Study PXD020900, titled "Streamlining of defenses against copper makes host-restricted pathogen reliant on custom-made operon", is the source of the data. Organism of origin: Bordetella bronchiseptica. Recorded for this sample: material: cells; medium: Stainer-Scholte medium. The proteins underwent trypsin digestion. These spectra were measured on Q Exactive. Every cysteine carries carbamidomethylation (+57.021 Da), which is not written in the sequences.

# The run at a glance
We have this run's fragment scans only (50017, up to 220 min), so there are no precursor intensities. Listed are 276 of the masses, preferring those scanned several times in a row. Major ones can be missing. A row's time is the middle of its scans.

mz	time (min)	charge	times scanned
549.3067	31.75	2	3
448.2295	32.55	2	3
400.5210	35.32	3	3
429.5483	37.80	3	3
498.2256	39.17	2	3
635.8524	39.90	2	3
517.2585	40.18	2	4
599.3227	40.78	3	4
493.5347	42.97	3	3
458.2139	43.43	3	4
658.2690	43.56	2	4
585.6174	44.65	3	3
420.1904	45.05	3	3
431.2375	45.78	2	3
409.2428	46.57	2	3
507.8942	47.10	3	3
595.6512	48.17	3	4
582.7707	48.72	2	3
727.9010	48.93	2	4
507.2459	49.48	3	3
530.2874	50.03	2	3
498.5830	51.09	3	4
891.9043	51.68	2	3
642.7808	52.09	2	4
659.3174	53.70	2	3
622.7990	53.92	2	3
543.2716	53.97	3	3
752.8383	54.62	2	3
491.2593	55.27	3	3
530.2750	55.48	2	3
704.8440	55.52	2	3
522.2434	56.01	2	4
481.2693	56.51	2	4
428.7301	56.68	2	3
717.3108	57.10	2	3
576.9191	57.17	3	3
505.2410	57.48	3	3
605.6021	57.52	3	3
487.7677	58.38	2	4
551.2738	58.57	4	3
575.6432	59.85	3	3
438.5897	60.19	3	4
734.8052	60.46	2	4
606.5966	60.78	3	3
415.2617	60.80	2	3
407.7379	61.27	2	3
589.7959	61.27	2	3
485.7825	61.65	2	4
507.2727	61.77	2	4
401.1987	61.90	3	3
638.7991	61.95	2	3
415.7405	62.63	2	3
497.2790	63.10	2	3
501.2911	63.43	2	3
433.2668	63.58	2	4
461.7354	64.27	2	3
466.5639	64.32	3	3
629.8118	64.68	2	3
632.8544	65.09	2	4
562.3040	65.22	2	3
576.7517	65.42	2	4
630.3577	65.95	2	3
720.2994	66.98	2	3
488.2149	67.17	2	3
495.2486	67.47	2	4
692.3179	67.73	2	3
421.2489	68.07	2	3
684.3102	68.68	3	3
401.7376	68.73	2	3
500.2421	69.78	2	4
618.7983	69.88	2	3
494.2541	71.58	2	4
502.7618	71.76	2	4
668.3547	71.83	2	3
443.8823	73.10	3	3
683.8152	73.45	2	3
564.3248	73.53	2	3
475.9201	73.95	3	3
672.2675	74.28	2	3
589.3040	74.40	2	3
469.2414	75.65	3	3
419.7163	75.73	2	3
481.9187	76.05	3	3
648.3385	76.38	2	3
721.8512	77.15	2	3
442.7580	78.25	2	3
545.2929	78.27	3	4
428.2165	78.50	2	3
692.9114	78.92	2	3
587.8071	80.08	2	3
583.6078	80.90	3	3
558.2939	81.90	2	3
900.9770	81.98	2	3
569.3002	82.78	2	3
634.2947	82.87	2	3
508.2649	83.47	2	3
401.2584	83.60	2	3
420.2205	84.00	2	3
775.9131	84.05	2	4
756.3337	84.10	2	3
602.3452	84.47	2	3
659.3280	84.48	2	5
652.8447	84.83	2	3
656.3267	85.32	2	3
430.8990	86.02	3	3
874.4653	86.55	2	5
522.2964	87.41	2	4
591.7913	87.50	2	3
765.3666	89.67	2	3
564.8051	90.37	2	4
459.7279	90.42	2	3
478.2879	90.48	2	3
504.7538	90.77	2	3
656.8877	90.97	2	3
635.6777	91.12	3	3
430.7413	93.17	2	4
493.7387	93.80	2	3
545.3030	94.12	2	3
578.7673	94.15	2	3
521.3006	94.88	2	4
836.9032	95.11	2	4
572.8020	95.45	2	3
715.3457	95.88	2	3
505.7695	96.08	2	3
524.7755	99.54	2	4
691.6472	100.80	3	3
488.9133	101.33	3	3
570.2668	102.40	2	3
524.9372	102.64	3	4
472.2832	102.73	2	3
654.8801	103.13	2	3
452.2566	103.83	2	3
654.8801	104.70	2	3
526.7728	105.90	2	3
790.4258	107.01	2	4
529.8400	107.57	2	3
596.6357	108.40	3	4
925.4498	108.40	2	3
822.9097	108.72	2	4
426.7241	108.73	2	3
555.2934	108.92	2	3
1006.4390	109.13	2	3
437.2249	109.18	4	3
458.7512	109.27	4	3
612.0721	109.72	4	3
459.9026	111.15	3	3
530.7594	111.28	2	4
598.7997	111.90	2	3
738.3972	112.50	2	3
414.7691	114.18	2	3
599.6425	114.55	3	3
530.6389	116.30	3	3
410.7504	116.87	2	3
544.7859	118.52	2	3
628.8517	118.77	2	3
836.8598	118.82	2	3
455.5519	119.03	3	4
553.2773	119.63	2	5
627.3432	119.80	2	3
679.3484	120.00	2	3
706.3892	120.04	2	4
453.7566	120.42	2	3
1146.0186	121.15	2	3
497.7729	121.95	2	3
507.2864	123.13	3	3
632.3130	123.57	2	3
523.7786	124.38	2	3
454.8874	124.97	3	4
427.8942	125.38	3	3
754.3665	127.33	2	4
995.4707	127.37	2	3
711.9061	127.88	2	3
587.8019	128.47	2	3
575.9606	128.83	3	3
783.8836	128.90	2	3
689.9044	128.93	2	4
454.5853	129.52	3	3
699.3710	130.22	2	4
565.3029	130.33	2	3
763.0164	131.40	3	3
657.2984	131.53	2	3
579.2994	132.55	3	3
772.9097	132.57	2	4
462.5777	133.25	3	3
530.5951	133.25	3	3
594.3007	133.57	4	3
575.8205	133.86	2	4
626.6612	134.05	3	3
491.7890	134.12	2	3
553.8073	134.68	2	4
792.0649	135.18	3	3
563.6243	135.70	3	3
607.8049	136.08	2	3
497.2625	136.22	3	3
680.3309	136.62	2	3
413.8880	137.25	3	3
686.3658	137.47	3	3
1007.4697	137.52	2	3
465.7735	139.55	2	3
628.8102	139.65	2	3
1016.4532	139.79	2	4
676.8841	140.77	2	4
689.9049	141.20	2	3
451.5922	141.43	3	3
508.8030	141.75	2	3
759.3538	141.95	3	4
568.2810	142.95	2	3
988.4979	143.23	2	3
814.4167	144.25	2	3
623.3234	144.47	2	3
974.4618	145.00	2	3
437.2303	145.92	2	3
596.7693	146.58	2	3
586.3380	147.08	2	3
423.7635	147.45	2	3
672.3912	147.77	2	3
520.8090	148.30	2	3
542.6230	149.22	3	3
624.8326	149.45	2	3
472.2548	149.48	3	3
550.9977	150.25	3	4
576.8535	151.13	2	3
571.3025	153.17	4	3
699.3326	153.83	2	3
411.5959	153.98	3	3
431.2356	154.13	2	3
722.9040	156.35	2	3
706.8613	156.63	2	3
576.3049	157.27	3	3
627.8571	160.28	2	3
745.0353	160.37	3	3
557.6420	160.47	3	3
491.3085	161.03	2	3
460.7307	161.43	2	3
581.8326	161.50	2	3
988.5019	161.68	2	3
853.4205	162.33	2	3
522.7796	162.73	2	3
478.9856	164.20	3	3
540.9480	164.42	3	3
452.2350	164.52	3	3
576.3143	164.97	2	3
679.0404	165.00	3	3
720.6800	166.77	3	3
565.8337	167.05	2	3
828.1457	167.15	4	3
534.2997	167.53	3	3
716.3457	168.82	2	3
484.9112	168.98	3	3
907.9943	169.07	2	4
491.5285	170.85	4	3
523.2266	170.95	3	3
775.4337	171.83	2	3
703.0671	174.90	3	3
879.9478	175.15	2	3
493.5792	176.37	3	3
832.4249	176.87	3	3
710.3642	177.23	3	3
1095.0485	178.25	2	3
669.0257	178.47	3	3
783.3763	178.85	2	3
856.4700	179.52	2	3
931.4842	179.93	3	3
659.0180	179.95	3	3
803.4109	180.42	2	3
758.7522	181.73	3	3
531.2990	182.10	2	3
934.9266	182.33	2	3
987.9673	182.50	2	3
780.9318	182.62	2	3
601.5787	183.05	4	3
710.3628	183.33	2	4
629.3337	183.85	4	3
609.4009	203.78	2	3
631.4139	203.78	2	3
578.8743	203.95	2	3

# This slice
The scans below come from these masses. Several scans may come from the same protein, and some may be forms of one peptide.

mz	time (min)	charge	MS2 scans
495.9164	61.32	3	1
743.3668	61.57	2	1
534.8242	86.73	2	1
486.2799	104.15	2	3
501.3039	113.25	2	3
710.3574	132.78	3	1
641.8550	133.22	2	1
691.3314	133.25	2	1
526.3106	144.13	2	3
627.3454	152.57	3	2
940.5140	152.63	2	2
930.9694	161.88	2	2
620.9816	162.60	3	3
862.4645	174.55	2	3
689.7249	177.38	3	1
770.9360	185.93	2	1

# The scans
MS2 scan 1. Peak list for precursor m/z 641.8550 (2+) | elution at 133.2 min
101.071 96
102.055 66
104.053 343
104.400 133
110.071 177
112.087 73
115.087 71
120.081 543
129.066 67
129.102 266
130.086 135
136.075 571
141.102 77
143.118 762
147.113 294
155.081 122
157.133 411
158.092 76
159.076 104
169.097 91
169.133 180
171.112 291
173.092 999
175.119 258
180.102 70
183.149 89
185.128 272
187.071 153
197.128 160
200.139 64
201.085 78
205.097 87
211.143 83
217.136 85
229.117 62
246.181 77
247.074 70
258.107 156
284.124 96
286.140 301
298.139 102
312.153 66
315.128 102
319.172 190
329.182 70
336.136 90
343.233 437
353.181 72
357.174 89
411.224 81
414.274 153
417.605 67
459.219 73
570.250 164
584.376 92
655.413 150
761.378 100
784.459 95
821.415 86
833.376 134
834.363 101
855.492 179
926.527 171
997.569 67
Top candidate: GIDAAAEAGLAPVK
Confidence: 99%
Fragment annotation:
a2	143.118
y3	343.233
b3	286.140
y1	147.113
b2	171.112
y1-H2O	129.102
y9	855.492
y10	926.527
int DAA	258.107
y4	414.274
y7	655.413
y1-NH3	130.086
y8	784.459
y6	584.376
b4	357.174
y2	246.181
a4	329.182
y11	997.569
immonium E	102.055

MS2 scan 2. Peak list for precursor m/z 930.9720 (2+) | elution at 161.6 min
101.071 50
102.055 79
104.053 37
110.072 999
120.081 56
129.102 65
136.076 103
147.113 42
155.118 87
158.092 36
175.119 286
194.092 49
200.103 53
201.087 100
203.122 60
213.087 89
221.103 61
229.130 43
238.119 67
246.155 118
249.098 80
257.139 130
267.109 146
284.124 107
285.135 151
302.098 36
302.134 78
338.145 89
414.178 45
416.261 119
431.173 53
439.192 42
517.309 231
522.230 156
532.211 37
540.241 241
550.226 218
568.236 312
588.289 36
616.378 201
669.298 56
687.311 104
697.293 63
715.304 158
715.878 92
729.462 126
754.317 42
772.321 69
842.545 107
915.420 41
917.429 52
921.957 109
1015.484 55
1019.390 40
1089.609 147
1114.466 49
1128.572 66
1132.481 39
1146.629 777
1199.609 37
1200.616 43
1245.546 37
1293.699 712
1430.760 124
Top candidate: ETAEHFGCSLIVTGIAR
Confidence: 99%
Fragment annotation:
immonium H	110.072
y11	1146.629
y12	1293.699
b5	568.236
y1	175.119
a5	540.241
y5	517.309
b5-H2O	550.226
y6	616.378
b6	715.304
int HF	285.135
y10	1089.609
int EH	267.109
int HF-CO	257.139
y7	729.462
y13	1430.760
y4	416.261
y2	246.155
precursor-H2O++	921.957
b3-H2O	284.124
y8	842.545
a6	687.311
int AE	201.087
y13++	715.878
b2-H2O	213.087
int AEH	338.145
int EH-H2O	249.098
a1	102.055
b3	302.134
b7	772.321
b6-H2O	697.293
immonium F	120.081
b4	431.173
b10-H2O	1114.466
int EHF	414.178
y2-NH3	229.130
int TAEH	439.192
b7-H2O	754.317
b9	1019.390
b10	1132.481
b11	1245.546
y1-NH3	158.092

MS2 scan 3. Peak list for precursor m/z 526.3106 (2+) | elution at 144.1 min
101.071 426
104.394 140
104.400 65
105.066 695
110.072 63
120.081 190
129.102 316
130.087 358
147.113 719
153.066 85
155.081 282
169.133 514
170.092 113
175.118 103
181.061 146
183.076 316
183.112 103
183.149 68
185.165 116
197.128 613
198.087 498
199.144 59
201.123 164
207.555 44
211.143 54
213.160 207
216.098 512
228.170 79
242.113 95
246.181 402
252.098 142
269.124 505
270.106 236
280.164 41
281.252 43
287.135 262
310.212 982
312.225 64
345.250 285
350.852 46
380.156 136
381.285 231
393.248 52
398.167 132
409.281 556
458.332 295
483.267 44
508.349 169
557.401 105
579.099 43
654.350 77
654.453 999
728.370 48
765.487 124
Top candidate: (-17.03)-QASQPVLVVK
Confidence: 99%
Fragment annotation:
y6	654.453
int PVL	310.212
y1	147.113
int PVLV	409.281
int ASQ-H2O	269.124
immonium Q	101.071
y2	246.181
y1-NH3	130.087
y1-H2O	129.102
b2	183.076
y4	458.332
y3	345.250
a2	155.081
int ASQ	287.135
b3	270.106
int PVLVV	508.349
b3-H2O	252.098
b4-H2O	380.156
b4	398.167
y7-NH3	765.487
y5	557.401
a3	242.113
y2-H2O	228.170
int VLV	312.225

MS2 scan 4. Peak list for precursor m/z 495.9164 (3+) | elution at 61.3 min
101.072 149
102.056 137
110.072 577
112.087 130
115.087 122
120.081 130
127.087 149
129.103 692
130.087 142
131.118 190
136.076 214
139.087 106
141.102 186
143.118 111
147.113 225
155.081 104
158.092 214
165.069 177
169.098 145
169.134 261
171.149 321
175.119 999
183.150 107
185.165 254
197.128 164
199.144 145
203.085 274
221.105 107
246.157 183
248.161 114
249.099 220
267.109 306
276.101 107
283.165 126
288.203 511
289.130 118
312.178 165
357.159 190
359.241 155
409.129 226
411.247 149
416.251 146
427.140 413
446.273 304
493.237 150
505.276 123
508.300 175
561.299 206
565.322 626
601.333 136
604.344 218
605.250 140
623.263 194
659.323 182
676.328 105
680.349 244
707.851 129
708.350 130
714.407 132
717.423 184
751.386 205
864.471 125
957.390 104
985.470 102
Top candidate: APLREGADDDSLAR
Confidence: 99%
Fragment annotation:
y1	175.119
y4	446.273
y1-NH3	158.092
y5	561.299
a2	141.102
y2	246.157
y12++	659.323
y3	359.241
b2	169.098
immonium E	102.056
immonium R-NH3	112.087
y13++ M+1	708.350
y13++	707.851
y6	676.328
Looks chimeric with: EHCPVLADGPVHR (3+), giving b2 267.109, y2 312.178, y3 411.247, b3 427.140, y4 508.300, y5 565.322, b5 623.263, y6 680.349, y7 751.386, y8 864.471

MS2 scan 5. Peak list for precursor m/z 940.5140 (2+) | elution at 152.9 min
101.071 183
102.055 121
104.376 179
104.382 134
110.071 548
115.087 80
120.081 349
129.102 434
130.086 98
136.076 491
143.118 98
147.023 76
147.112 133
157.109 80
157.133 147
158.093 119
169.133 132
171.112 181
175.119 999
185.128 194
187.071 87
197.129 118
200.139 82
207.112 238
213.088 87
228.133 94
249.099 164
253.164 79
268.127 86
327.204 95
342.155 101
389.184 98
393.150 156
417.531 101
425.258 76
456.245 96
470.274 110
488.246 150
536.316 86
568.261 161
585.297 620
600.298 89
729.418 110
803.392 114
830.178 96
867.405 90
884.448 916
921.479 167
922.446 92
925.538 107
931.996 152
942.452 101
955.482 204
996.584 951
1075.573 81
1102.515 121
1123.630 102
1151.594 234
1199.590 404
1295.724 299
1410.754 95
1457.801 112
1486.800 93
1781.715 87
Top candidate: RLAEDLADAPVPTSAVVR
Confidence: 90%
Fragment annotation:
y1	175.119
y10	996.584
b8	884.448
b5	585.297
y13	1295.724
b11	1151.594
b9	955.482
int LA	185.128
int AV	171.112
precursor-NH3++	931.996
int LA-CO	157.133
int PV-CO	169.133
immonium E	102.055
y1-NH3	158.093
int PV	197.129
b4	470.274
y7	729.418
y9	925.538
int AV-CO	143.118
int PTSAV	456.245
y14	1410.754
b8-NH3	867.405
int AD	187.071
y1-H2O	157.109
b2-NH3	253.164

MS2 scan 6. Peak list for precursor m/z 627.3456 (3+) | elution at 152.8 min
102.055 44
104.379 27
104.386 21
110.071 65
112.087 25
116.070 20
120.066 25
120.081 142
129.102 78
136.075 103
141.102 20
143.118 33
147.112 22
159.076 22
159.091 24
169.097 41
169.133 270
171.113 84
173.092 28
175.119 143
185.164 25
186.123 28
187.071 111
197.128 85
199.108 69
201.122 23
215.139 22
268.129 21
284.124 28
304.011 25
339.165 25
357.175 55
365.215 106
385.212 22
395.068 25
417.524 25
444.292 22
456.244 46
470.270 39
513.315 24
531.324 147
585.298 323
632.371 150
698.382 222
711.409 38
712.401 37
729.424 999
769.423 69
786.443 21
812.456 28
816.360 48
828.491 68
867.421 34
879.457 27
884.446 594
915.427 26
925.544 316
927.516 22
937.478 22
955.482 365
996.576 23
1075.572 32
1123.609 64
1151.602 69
Same neutral mass as scan 5, in a different charge state and at about the same time. Shared peaks include scan 5's b5, b8, b9, b11, y1, y7, y9 and y10.
Top candidate: RLAEDLADAPVPTSAVVR
Confidence: 99%
Fragment annotation:
y7	729.424
b8	884.446
b9	955.482
b5	585.298
y9	925.544
int PV-CO	169.133
b6	698.382
y6	632.371
y5	531.324
y1	175.119
int AD	187.071
y7++	365.215
int PV	197.128
int AV	171.113
b7	769.423
int PT	199.108
b11	1151.602
y8	828.491
a11	1123.609
int PTSA	357.175
int PTSAV	456.244
immonium E	102.055
int AP	169.097
b4	470.270
y7-H2O	711.409
y7-NH3	712.401
b8-NH3	867.421
int AV-CO	143.118
int DAP	284.124
immonium R-NH3	112.087
y5-H2O	513.315
y10	996.576
int SA	159.076
b9-H2O	937.478
y4	444.292
b7++	385.212
int AP-CO	141.102

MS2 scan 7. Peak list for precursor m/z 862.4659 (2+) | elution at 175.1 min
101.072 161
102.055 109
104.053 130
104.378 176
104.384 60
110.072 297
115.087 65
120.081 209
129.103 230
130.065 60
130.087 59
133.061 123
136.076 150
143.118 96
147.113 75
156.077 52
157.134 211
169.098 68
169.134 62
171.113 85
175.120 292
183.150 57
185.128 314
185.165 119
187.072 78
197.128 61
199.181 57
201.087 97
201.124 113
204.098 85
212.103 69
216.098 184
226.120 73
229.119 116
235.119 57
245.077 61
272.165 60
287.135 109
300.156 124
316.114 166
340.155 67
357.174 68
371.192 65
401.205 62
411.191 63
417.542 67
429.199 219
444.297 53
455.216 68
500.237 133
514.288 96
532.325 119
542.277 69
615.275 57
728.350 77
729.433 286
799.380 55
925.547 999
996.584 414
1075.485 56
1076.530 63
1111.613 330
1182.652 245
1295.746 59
Against scan 5, this peptide measures about 156.10 Da lighter. Shared peaks include that scan's y1, y7, y9, y10 and y13. Shifted by that mass: scan 5's b5 to 429.199 (b4 here), b8 to 728.350 (b7 here), b9 to 799.380 (b8 here).
Top candidate: LAEDLADAPVPTSAVVR
Confidence: 98%
Fragment annotation:
y9	925.547
y10	996.584
y11	1111.613
b2	185.128
y1	175.120
y7	729.433
y12	1182.652
b4	429.199
a2	157.134
int AED	316.114
int DLA	300.156
int DL	229.119
int DL-CO	201.124
immonium E	102.055
int AE	201.087
a5	514.288
int AV-CO	143.118
int AV	171.113
int AD	187.072
b7	728.350
b5	542.277
int AP	169.098
int LADA	371.192
b4-H2O	411.191
a4	401.205
int PV-CO	169.134
int PV	197.128
int ED	245.077
y13	1295.746
b8	799.380
y4	444.297

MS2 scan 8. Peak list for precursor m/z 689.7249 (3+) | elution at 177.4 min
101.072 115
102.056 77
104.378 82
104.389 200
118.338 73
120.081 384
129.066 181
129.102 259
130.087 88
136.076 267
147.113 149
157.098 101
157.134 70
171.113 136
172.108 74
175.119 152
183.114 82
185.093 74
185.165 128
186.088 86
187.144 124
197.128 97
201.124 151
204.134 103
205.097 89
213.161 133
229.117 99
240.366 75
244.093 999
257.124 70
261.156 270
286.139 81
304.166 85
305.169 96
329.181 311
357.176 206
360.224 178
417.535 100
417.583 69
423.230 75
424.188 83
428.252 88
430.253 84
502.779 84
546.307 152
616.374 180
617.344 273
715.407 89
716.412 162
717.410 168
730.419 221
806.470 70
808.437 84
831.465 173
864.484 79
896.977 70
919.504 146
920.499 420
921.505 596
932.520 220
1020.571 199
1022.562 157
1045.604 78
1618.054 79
Top candidate: TPAGRPLDLTLTTNGSLLAR
Confidence: 90%
Fragment annotation:
b9	921.505
y7	730.419
y9	932.520
y6	616.374
y8	831.465
b10	1022.562
y1	175.119
a2	171.113
b10-H2O++	502.779
b8	808.437
y10	1045.604

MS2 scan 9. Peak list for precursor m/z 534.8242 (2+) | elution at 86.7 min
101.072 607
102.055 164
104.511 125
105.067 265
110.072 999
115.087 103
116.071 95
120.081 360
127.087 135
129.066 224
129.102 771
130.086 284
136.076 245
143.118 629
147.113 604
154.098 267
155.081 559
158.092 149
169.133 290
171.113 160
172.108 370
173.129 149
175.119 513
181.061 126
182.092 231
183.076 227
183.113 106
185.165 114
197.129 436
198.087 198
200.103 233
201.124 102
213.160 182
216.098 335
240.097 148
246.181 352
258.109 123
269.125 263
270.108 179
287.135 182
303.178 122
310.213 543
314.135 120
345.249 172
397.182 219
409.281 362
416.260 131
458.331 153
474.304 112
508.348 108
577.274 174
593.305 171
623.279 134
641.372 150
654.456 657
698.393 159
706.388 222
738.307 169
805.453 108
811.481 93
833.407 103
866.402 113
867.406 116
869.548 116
Against scan 3, the neutral mass is about 17.03 Da heavier. Recurring here: that scan's y1, y2, y3, y4 and y6. Moved by the same mass: scan 3's b2 to 200.103, b3 to 287.135.
Top candidate: QASQPVLVVK
Confidence: 99%
Fragment annotation:
y1-H2O	129.102
y6	654.456
a1	101.072
y1	147.113
int PVL	310.213
a2	172.108
int PVLV	409.281
y2	246.181
y1-NH3	130.086
b3-H2O	269.125
b2	200.103
b2-H2O	182.092
b2-NH3	183.076
b7-H2O	706.388
b4-H2O	397.182
b3	287.135
b3-NH3	270.108
y3	345.249
b6-H2O	593.305
y4	458.331
y8	869.548
b8-H2O	805.453
int PVLVV	508.348

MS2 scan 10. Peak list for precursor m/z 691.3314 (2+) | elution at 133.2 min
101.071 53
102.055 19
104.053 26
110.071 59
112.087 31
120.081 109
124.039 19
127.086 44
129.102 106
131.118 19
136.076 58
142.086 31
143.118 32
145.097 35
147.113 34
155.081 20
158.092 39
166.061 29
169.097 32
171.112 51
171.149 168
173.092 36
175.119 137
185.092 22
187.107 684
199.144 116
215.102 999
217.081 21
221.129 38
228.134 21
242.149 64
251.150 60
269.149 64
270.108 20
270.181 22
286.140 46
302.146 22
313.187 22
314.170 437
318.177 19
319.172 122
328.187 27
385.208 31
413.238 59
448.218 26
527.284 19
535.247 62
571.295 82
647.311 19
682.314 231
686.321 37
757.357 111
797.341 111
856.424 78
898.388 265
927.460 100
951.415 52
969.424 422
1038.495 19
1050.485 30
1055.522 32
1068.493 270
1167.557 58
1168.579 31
Top candidate: DVVVATDFSEGSR
Confidence: 99%
Fragment annotation:
b2	215.102
a2	187.107
b3	314.170
y9	969.424
y10	1068.493
y8	898.388
y6	682.314
int VV-CO	171.149
y1	175.119
y3	319.172
int VV	199.144
y7	797.341
immonium F	120.081
y5	535.247
b4	413.238
y11	1167.557
y9-H2O	951.415
int VA	171.112
y1-NH3	158.092
int AT	173.092
int AT-CO	145.097
int VA-CO	143.118
immonium R-NH3	112.087
y10-H2O	1050.485
y4	448.218
int VVA	270.181
y3-NH3	302.146
int TD	217.081
int AT-H2O	155.081
immonium E	102.055

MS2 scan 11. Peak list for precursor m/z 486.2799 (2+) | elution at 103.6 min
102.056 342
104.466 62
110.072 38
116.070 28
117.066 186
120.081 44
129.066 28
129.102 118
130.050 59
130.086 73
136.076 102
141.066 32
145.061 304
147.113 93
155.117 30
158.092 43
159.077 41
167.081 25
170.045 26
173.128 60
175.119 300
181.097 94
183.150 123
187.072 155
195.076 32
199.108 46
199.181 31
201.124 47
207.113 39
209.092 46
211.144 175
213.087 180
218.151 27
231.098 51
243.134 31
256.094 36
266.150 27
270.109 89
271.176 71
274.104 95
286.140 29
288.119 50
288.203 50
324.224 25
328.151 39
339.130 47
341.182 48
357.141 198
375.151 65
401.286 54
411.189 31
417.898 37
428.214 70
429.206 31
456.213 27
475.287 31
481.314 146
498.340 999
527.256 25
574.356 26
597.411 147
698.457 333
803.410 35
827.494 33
Top candidate: SGETVPLIR
Confidence: 99%
Fragment annotation:
y4	498.340
immonium E	102.056
y6	698.457
b2	145.061
y1	175.119
b4-H2O	357.141
a2	117.066
int ET-H2O	213.087
int PL	211.144
int GE	187.072
y5	597.411
y4-NH3	481.314
int PL-CO	183.150
b3	274.104
int GET-H2O	270.109
y2-NH3	271.176
b4	375.151
int TV-CO	173.128
y3	401.286
int ET	231.098
int GET	288.119
y2	288.203
int TV	201.124
y1-NH3	158.092
int GE-CO	159.077
b3-H2O	256.094
y7	827.494
b5-H2O	456.213

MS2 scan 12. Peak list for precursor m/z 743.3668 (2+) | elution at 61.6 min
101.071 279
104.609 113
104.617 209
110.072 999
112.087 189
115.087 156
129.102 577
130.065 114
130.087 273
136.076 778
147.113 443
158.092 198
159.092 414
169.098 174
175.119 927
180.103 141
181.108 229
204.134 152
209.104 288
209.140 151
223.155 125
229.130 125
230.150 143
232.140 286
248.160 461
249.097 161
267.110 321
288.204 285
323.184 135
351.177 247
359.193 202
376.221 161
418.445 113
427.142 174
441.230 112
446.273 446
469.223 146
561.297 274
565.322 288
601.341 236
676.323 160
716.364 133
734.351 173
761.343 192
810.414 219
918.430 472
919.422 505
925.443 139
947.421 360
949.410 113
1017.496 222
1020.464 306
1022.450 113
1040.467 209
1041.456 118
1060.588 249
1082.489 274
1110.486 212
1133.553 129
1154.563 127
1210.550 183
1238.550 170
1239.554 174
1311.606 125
The same neutral mass as scan 4, in a different charge state and at about the same time. The peaks in common include scan 4's b2, y1, y4, y5 and y6.
Top candidate: APLREGADDDSLAR
Confidence: 90%
Fragment annotation:
y1	175.119
y9	919.422
y4	446.273
y5	561.297
b8	810.414
b11-NH3	1110.486
b10	1040.467
y1-NH3	158.092
immonium R-NH3	112.087
b2	169.098
precursor-H2O++	734.351
y6	676.323
b9	925.443
y2-NH3	229.130
b13	1311.606
b10-H2O	1022.450

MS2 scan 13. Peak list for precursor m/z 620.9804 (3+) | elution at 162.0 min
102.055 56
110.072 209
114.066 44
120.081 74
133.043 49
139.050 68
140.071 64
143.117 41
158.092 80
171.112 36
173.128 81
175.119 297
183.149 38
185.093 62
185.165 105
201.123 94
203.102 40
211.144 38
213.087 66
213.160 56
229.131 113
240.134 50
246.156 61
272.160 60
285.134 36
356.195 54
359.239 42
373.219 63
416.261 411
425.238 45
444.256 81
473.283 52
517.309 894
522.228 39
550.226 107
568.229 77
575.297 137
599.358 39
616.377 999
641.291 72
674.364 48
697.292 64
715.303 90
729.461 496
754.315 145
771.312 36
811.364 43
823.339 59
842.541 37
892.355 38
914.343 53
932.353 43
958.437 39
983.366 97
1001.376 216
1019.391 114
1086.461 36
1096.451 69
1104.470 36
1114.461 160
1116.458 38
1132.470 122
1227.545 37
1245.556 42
Same neutral mass as scan 2, in a different charge state and at about the same time. Recurring here: that scan's b11, y1, y2, y4, y5, y6, y7 and y8.
Top candidate: ETAEHFGCSLIVTGIAR
Confidence: 99%
Fragment annotation:
y6	616.377
y5	517.309
y7	729.461
y4	416.261
y1	175.119
b9-H2O	1001.376
immonium H	110.072
b10-H2O	1114.461
b7-H2O	754.315
b10	1132.470
b9	1019.391
y2-NH3	229.131
b5-H2O	550.226
int IV-CO	185.165
int SL	201.123
b6	715.303
int SL-CO	173.128
y1-NH3	158.092
immonium F	120.081
b2-H2O	213.087
b6-H2O	697.292
y2	246.156
int TGI	272.160
int IV	213.160
a1	102.055
b8-H2O	914.343
immonium C(cam)	133.043
b8	932.353
y3	359.239
b11	1245.556
int GI-CO	143.117
a2	203.102
b11-H2O	1227.545
y8	842.541
int GI	171.112
a10	1104.470
int HF	285.134
Looks chimeric with: AGARPDQDFHGQPLVDVVMAPTR (4+), giving y3 373.219, y4 444.256, y5 575.297, y6 674.364, b8 811.364, b9 958.437

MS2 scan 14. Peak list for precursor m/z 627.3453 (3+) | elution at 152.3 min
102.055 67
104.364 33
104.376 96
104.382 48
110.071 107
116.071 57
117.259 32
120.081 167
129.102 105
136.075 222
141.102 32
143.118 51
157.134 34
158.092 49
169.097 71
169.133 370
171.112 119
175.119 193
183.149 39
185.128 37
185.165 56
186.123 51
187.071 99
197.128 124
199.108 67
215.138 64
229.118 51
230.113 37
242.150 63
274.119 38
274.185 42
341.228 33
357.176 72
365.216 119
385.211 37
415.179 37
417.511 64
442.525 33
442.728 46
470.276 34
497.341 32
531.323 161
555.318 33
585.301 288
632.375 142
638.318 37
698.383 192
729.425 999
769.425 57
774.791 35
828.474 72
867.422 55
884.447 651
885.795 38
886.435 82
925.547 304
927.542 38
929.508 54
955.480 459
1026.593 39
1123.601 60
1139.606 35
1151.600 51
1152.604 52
Same neutral mass as scan 5, in a different charge state. The peaks in common include scan 5's b4, b5, b8, b9, b11, y1, y7 and y9.
Top candidate: RLAEDLADAPVPTSAVVR
Confidence: 99%
Fragment annotation:
y7	729.425
b8	884.447
b9	955.480
int PV-CO	169.133
y9	925.547
b5	585.301
y1	175.119
b6	698.383
y5	531.323
y6	632.375
int PV	197.128
int AV	171.112
y7++	365.216
int AD	187.071
int PTSA	357.176
int AP	169.097
immonium E	102.055
int PT	199.108
b7	769.425
b8-NH3	867.422
b11 M+1	1152.604
int DL	229.118
int AV-CO	143.118
b11	1151.600
y1-NH3	158.092
b8++	442.728
y2	274.185
int LA	185.128
int DLAD	415.179
b7++	385.211
b4	470.276
int LA-CO	157.134
b3	341.228
int AP-CO	141.102

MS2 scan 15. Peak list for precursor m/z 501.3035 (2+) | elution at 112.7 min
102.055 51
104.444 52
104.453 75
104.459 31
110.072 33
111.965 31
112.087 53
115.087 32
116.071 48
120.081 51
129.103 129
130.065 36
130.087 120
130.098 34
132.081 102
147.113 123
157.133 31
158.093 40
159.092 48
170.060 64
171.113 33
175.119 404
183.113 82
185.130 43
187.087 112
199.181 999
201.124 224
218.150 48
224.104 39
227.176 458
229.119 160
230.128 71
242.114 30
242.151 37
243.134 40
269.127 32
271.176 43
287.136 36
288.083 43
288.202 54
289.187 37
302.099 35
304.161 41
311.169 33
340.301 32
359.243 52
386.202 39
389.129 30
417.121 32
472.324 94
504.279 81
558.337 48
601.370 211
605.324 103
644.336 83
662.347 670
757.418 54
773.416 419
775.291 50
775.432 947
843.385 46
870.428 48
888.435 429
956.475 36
Top candidate: LLLGTTVER
Confidence: 99%
Fragment annotation:
a2	199.181
y7	775.432
y6	662.347
b2	227.176
y1	175.119
int TV	201.124
y5	605.324
y6-H2O	644.336
int TV-H2O	183.113
y4	504.279
y7-H2O	757.418
immonium R-NH3	112.087
immonium E	102.055
y2	304.161
y1-NH3	158.093
y3-NH3	386.202
y2-NH3	287.136
int LG	171.113
Looks chimeric with: IDGDELALR (2+), giving b2 229.119, y2 288.202, y3 359.243, y4 472.324, y5 601.370, y7 773.416

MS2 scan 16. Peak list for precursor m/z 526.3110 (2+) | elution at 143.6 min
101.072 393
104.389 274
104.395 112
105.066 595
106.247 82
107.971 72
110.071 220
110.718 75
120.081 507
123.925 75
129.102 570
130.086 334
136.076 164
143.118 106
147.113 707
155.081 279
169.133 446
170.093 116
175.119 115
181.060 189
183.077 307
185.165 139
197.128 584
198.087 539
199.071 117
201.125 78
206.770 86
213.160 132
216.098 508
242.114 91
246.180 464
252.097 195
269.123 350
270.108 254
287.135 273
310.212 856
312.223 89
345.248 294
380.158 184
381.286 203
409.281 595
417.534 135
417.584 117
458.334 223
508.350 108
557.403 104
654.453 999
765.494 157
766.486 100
The same precursor as scan 3. Recurring here: that scan's b2, b3, y1, y2, y3, y4, y5 and y6.
Top candidate: (-17.03)-QASQPVLVVK
Confidence: 99%
Fragment annotation:
y6	654.453
int PVL	310.212
y1	147.113
int PVLV	409.281
y1-H2O	129.102
y2	246.180
immonium Q	101.072
int ASQ-H2O	269.123
y1-NH3	130.086
b2	183.077
y3	345.248
a2	155.081
int ASQ	287.135
b3	270.108
y4	458.334
b3-H2O	252.097
b4-H2O	380.158
y7-NH3	765.494
int PVLVV	508.350
y5	557.403
a3	242.114

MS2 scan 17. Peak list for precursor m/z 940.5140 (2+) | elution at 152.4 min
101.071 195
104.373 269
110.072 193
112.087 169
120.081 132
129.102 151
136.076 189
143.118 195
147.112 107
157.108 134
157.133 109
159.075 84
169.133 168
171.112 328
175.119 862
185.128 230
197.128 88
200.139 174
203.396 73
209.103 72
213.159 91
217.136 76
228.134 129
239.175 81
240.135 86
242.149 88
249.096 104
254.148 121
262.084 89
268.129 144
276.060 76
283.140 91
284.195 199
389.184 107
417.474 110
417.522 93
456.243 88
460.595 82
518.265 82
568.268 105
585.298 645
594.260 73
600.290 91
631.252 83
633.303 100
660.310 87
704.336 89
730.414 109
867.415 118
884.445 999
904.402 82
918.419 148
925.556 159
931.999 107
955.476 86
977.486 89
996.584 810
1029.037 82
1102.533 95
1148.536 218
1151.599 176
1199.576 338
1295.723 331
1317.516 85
The same precursor as scan 5. Recurring here: scan 5's b5, b8, b9, b11, y1, y9, y10 and y13.
Top candidate: RLAEDLADAPVPTSAVVR
Confidence: 90%
Fragment annotation:
b8	884.445
y1	175.119
y10	996.584
b5	585.298
y13	1295.723
int AV	171.112
int LA	185.128
int AV-CO	143.118
b11	1151.599
immonium R-NH3	112.087
int PV-CO	169.133
y9	925.556
y1-H2O	157.108
b8-NH3	867.415
int LA-CO	157.133
precursor-NH3++	931.999
b5-NH3	568.268
int PTSAV	456.243
int PV	197.128
b9	955.476
int SA	159.075
b10-NH3++	518.265

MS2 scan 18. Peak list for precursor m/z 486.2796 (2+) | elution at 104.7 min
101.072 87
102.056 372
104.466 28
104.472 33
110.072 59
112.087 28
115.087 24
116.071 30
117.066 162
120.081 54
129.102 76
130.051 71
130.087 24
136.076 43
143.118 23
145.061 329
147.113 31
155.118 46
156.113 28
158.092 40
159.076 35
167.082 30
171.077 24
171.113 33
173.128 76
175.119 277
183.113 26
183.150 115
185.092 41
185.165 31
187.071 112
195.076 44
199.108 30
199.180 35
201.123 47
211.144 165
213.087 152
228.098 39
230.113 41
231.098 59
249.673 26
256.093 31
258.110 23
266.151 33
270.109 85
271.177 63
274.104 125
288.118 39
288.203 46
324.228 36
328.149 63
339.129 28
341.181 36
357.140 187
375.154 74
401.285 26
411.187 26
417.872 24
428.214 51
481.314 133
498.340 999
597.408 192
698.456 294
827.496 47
The same precursor as scan 11. Recurring here: scan 11's b4, y1, y2, y3, y4, y5, y6 and y7.
Top candidate: SGETVPLIR
Confidence: 99%
Fragment annotation:
y4	498.340
immonium E	102.056
b2	145.061
y6	698.456
y1	175.119
y5	597.408
b4-H2O	357.140
int PL	211.144
a2	117.066
int ET-H2O	213.087
y4-NH3	481.314
b3	274.104
int PL-CO	183.150
int GE	187.071
int GET-H2O	270.109
int TV-CO	173.128
b4	375.154
y2-NH3	271.177
int ET	231.098
int TV	201.123
y7	827.496
y2	288.203
y1-NH3	158.092
int GET	288.118
int PLI	324.228
int GE-CO	159.076
b3-H2O	256.093
immonium R-NH3	112.087
int TV-H2O	183.113
y4++	249.673
y3	401.285

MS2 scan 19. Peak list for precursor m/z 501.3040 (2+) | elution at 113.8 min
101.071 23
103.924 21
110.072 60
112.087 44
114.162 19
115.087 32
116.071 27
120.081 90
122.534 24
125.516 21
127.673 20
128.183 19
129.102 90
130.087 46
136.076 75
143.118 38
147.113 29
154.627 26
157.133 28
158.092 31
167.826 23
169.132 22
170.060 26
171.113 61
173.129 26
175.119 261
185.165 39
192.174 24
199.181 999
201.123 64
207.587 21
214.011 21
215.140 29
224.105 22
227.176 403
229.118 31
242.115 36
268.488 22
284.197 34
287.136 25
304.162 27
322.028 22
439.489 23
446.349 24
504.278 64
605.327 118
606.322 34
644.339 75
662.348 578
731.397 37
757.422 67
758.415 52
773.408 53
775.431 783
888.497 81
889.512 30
The same precursor as scan 15. The peaks in common include scan 15's b2, y1, y2, y4, y5, y6 and y7.
Top candidate: LLLGTTVER
Confidence: 99%
Fragment annotation:
a2	199.181
y7	775.431
y6	662.348
b2	227.176
y1	175.119
y5	605.327
y6-H2O	644.339
y7-H2O	757.422
int TV	201.123
y4	504.278
int LG	171.113
immonium R-NH3	112.087
int LG-CO	143.118
int LLG	284.197
int VE	229.118
y1-NH3	158.092
y2	304.162
int TV-CO	173.129
y2-NH3	287.136

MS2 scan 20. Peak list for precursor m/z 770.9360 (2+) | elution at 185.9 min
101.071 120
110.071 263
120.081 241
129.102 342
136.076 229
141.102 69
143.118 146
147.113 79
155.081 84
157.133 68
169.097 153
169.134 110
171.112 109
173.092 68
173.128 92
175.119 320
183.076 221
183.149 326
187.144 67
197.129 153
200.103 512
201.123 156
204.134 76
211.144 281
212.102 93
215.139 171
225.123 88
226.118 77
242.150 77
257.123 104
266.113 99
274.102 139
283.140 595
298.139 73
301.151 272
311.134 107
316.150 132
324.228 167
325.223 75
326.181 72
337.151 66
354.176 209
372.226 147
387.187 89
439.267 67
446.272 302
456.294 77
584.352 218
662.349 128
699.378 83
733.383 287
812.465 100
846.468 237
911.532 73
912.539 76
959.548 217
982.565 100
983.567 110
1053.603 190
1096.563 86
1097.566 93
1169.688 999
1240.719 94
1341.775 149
Top candidate: AQTAPILLATDLSAR
Confidence: 99%
Fragment annotation:
y11	1169.688
b3-H2O	283.140
b2	200.103
int PI-CO	183.149
y1	175.119
y4	446.272
y7	733.383
int PI	211.144
b3	301.151
y8	846.468
b2-NH3	183.076
y9	959.548
b4-H2O	354.176
int PIL	324.228
int LS	201.123
int AP	169.097
y13	1341.775
int DLS	316.150
y6	662.349
immonium Q	101.071
y12	1240.719
int LS-CO	173.128
int DLSA	387.187
int TA-H2O	155.081
int DLS-H2O	298.139
int AP-CO	141.102
int TA	173.092

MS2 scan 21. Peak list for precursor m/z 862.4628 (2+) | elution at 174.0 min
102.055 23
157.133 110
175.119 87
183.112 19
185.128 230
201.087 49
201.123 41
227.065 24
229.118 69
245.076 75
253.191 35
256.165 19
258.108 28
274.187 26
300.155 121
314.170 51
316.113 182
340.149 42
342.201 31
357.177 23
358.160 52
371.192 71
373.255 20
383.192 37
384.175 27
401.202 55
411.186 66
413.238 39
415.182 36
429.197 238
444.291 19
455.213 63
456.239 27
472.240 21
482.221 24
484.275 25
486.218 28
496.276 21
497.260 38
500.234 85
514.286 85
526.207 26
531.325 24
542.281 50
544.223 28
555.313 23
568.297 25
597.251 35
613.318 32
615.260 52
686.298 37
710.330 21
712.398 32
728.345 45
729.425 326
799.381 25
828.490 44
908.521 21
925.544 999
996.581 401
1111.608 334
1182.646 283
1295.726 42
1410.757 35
Same precursor as scan 7. Shared peaks include scan 7's y1, y4, y7, y9, y10, y11, y12 and y13.
Top candidate: LAEDLADAPVPTSAVVR
Confidence: 99%
Fragment annotation:
y9	925.544
y10	996.581
y11	1111.608
y7	729.425
y12	1182.646
b4	429.197
b2	185.128
int AED	316.113
int DLA	300.155
a2	157.133
y1	175.119
a5	514.286
int ED	245.076
int LADA	371.192
int DL	229.118
b4-H2O	411.186
a4	401.202
int EDL	358.160
b3	314.170
b5	542.281
int AE	201.087
b7	728.345
y8	828.490
y13	1295.726
int EDL-H2O	340.149
int DL-CO	201.123
int DAPV	383.192
int DLAD	415.182
y14	1410.757
y7-NH3	712.398
b6	613.318
int ADA	258.108
y2	274.187
b8	799.381
int ED-H2O	227.065
y5	531.325
immonium E	102.055
int PTSA	357.177
int PTSAVV	555.313
b7-H2O	710.330
y9-NH3	908.521
y3	373.255
y4	444.291

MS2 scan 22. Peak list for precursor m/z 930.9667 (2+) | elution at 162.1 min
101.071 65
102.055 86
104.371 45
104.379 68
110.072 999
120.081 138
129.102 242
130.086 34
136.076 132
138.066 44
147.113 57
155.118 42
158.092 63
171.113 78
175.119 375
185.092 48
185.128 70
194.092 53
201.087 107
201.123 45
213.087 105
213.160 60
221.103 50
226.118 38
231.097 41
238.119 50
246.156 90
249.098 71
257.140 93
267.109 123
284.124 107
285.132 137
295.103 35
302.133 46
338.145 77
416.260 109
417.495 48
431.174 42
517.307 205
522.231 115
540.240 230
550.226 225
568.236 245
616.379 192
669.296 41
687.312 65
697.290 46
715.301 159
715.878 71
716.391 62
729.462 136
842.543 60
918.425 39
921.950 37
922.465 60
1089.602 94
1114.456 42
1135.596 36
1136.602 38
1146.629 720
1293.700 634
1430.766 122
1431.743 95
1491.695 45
Same neutral mass as scan 13, in a different charge state and at about the same time. The peaks in common include scan 13's b6, y1, y2, y4, y5, y6, y7 and y8.
Top candidate: ETAEHFGCSLIVTGIAR
Confidence: 99%
Fragment annotation:
immonium H	110.072
y11	1146.629
y12	1293.700
y1	175.119
b5	568.236
a5	540.240
b5-H2O	550.226
y5	517.307
y6	616.379
b6	715.301
immonium F	120.081
int HF	285.132
y7	729.462
int EH	267.109
y13	1430.766
y4	416.260
int AE	201.087
b3-H2O	284.124
b2-H2O	213.087
y10	1089.602
int HF-CO	257.140
y2	246.156
a1	102.055
int GI	171.113
int AEH	338.145
y13++	715.878
int EH-H2O	249.098
int IA	185.128
a6	687.312
y1-NH3	158.092
y8	842.543
int IV	213.160
precursor-NH3++	922.465
b6-H2O	697.290
b3	302.133
int SL	201.123
b10-H2O	1114.456
b4	431.174
b2	231.097
precursor-H2O++	921.950

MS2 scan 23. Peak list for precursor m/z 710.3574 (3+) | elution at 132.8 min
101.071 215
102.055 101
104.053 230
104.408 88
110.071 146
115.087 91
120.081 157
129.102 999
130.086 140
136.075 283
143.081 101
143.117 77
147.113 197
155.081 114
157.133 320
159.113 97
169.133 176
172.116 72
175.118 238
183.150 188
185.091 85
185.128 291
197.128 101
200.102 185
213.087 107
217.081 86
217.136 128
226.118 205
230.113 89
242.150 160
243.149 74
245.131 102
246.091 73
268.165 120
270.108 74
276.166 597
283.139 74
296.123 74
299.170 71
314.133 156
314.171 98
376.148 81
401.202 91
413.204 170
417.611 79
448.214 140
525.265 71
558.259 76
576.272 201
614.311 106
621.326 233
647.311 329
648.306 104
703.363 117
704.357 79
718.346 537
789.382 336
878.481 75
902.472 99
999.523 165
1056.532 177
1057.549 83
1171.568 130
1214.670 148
Top candidate: unassigned

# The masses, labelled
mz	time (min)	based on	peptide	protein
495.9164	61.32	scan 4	APLREGADDDSLAR	moaA
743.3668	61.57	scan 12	APLREGADDDSLAR	moaA
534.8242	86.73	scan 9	QASQPVLVVK	Universal stress family protein (A0ABR4RLR1)
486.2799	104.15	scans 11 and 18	SGETVPLIR	Universal stress family protein (A0ABR4RLR1)
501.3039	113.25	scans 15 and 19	LLLGTTVER	Universal stress family protein (A0ABR4RLR1)
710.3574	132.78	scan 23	no label	-
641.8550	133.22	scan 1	GIDAAAEAGLAPVK	moaA
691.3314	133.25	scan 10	DVVVATDFSEGSR	Universal stress family protein (A0ABR4RLR1)
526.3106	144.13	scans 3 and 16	(-17.03)-QASQPVLVVK	Universal stress family protein (A0ABR4RLR1)
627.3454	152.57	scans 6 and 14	RLAEDLADAPVPTSAVVR	Universal stress family protein (A0ABR4RLR1)
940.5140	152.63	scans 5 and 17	RLAEDLADAPVPTSAVVR	Universal stress family protein (A0ABR4RLR1)
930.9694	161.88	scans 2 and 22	ETAEHFGCSLIVTGIAR	Universal stress family protein (A0ABR4RLR1)
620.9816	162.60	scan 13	ETAEHFGCSLIVTGIAR	Universal stress family protein (A0ABR4RLR1)
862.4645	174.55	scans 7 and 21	LAEDLADAPVPTSAVVR	Universal stress family protein (A0ABR4RLR1)
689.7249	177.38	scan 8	TPAGRPLDLTLTTNGSLLAR	moaA
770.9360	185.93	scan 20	AQTAPILLATDLSAR	Universal stress family protein (A0ABR4RLR1)

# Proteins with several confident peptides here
- Scans 1, 4, 8 and 12: 3 peptides of GTP 3',8-cyclase (moaA, A0A0H3LSN1). These scans cover residues 119-138, 179-192 and 318-331 of its 365 residues.
- Scans 2, 3, 5, 6, 7, 9, 10, 11, 13, 14, 15, 16, 17, 18, 19, 20, 21 and 22: 8 peptides of Universal stress family protein (L490_4361, A0ABR4RLR1). These scans cover residues 3-17, 68-111, 118-126, 130-139 and 148-160 of its 288 residues.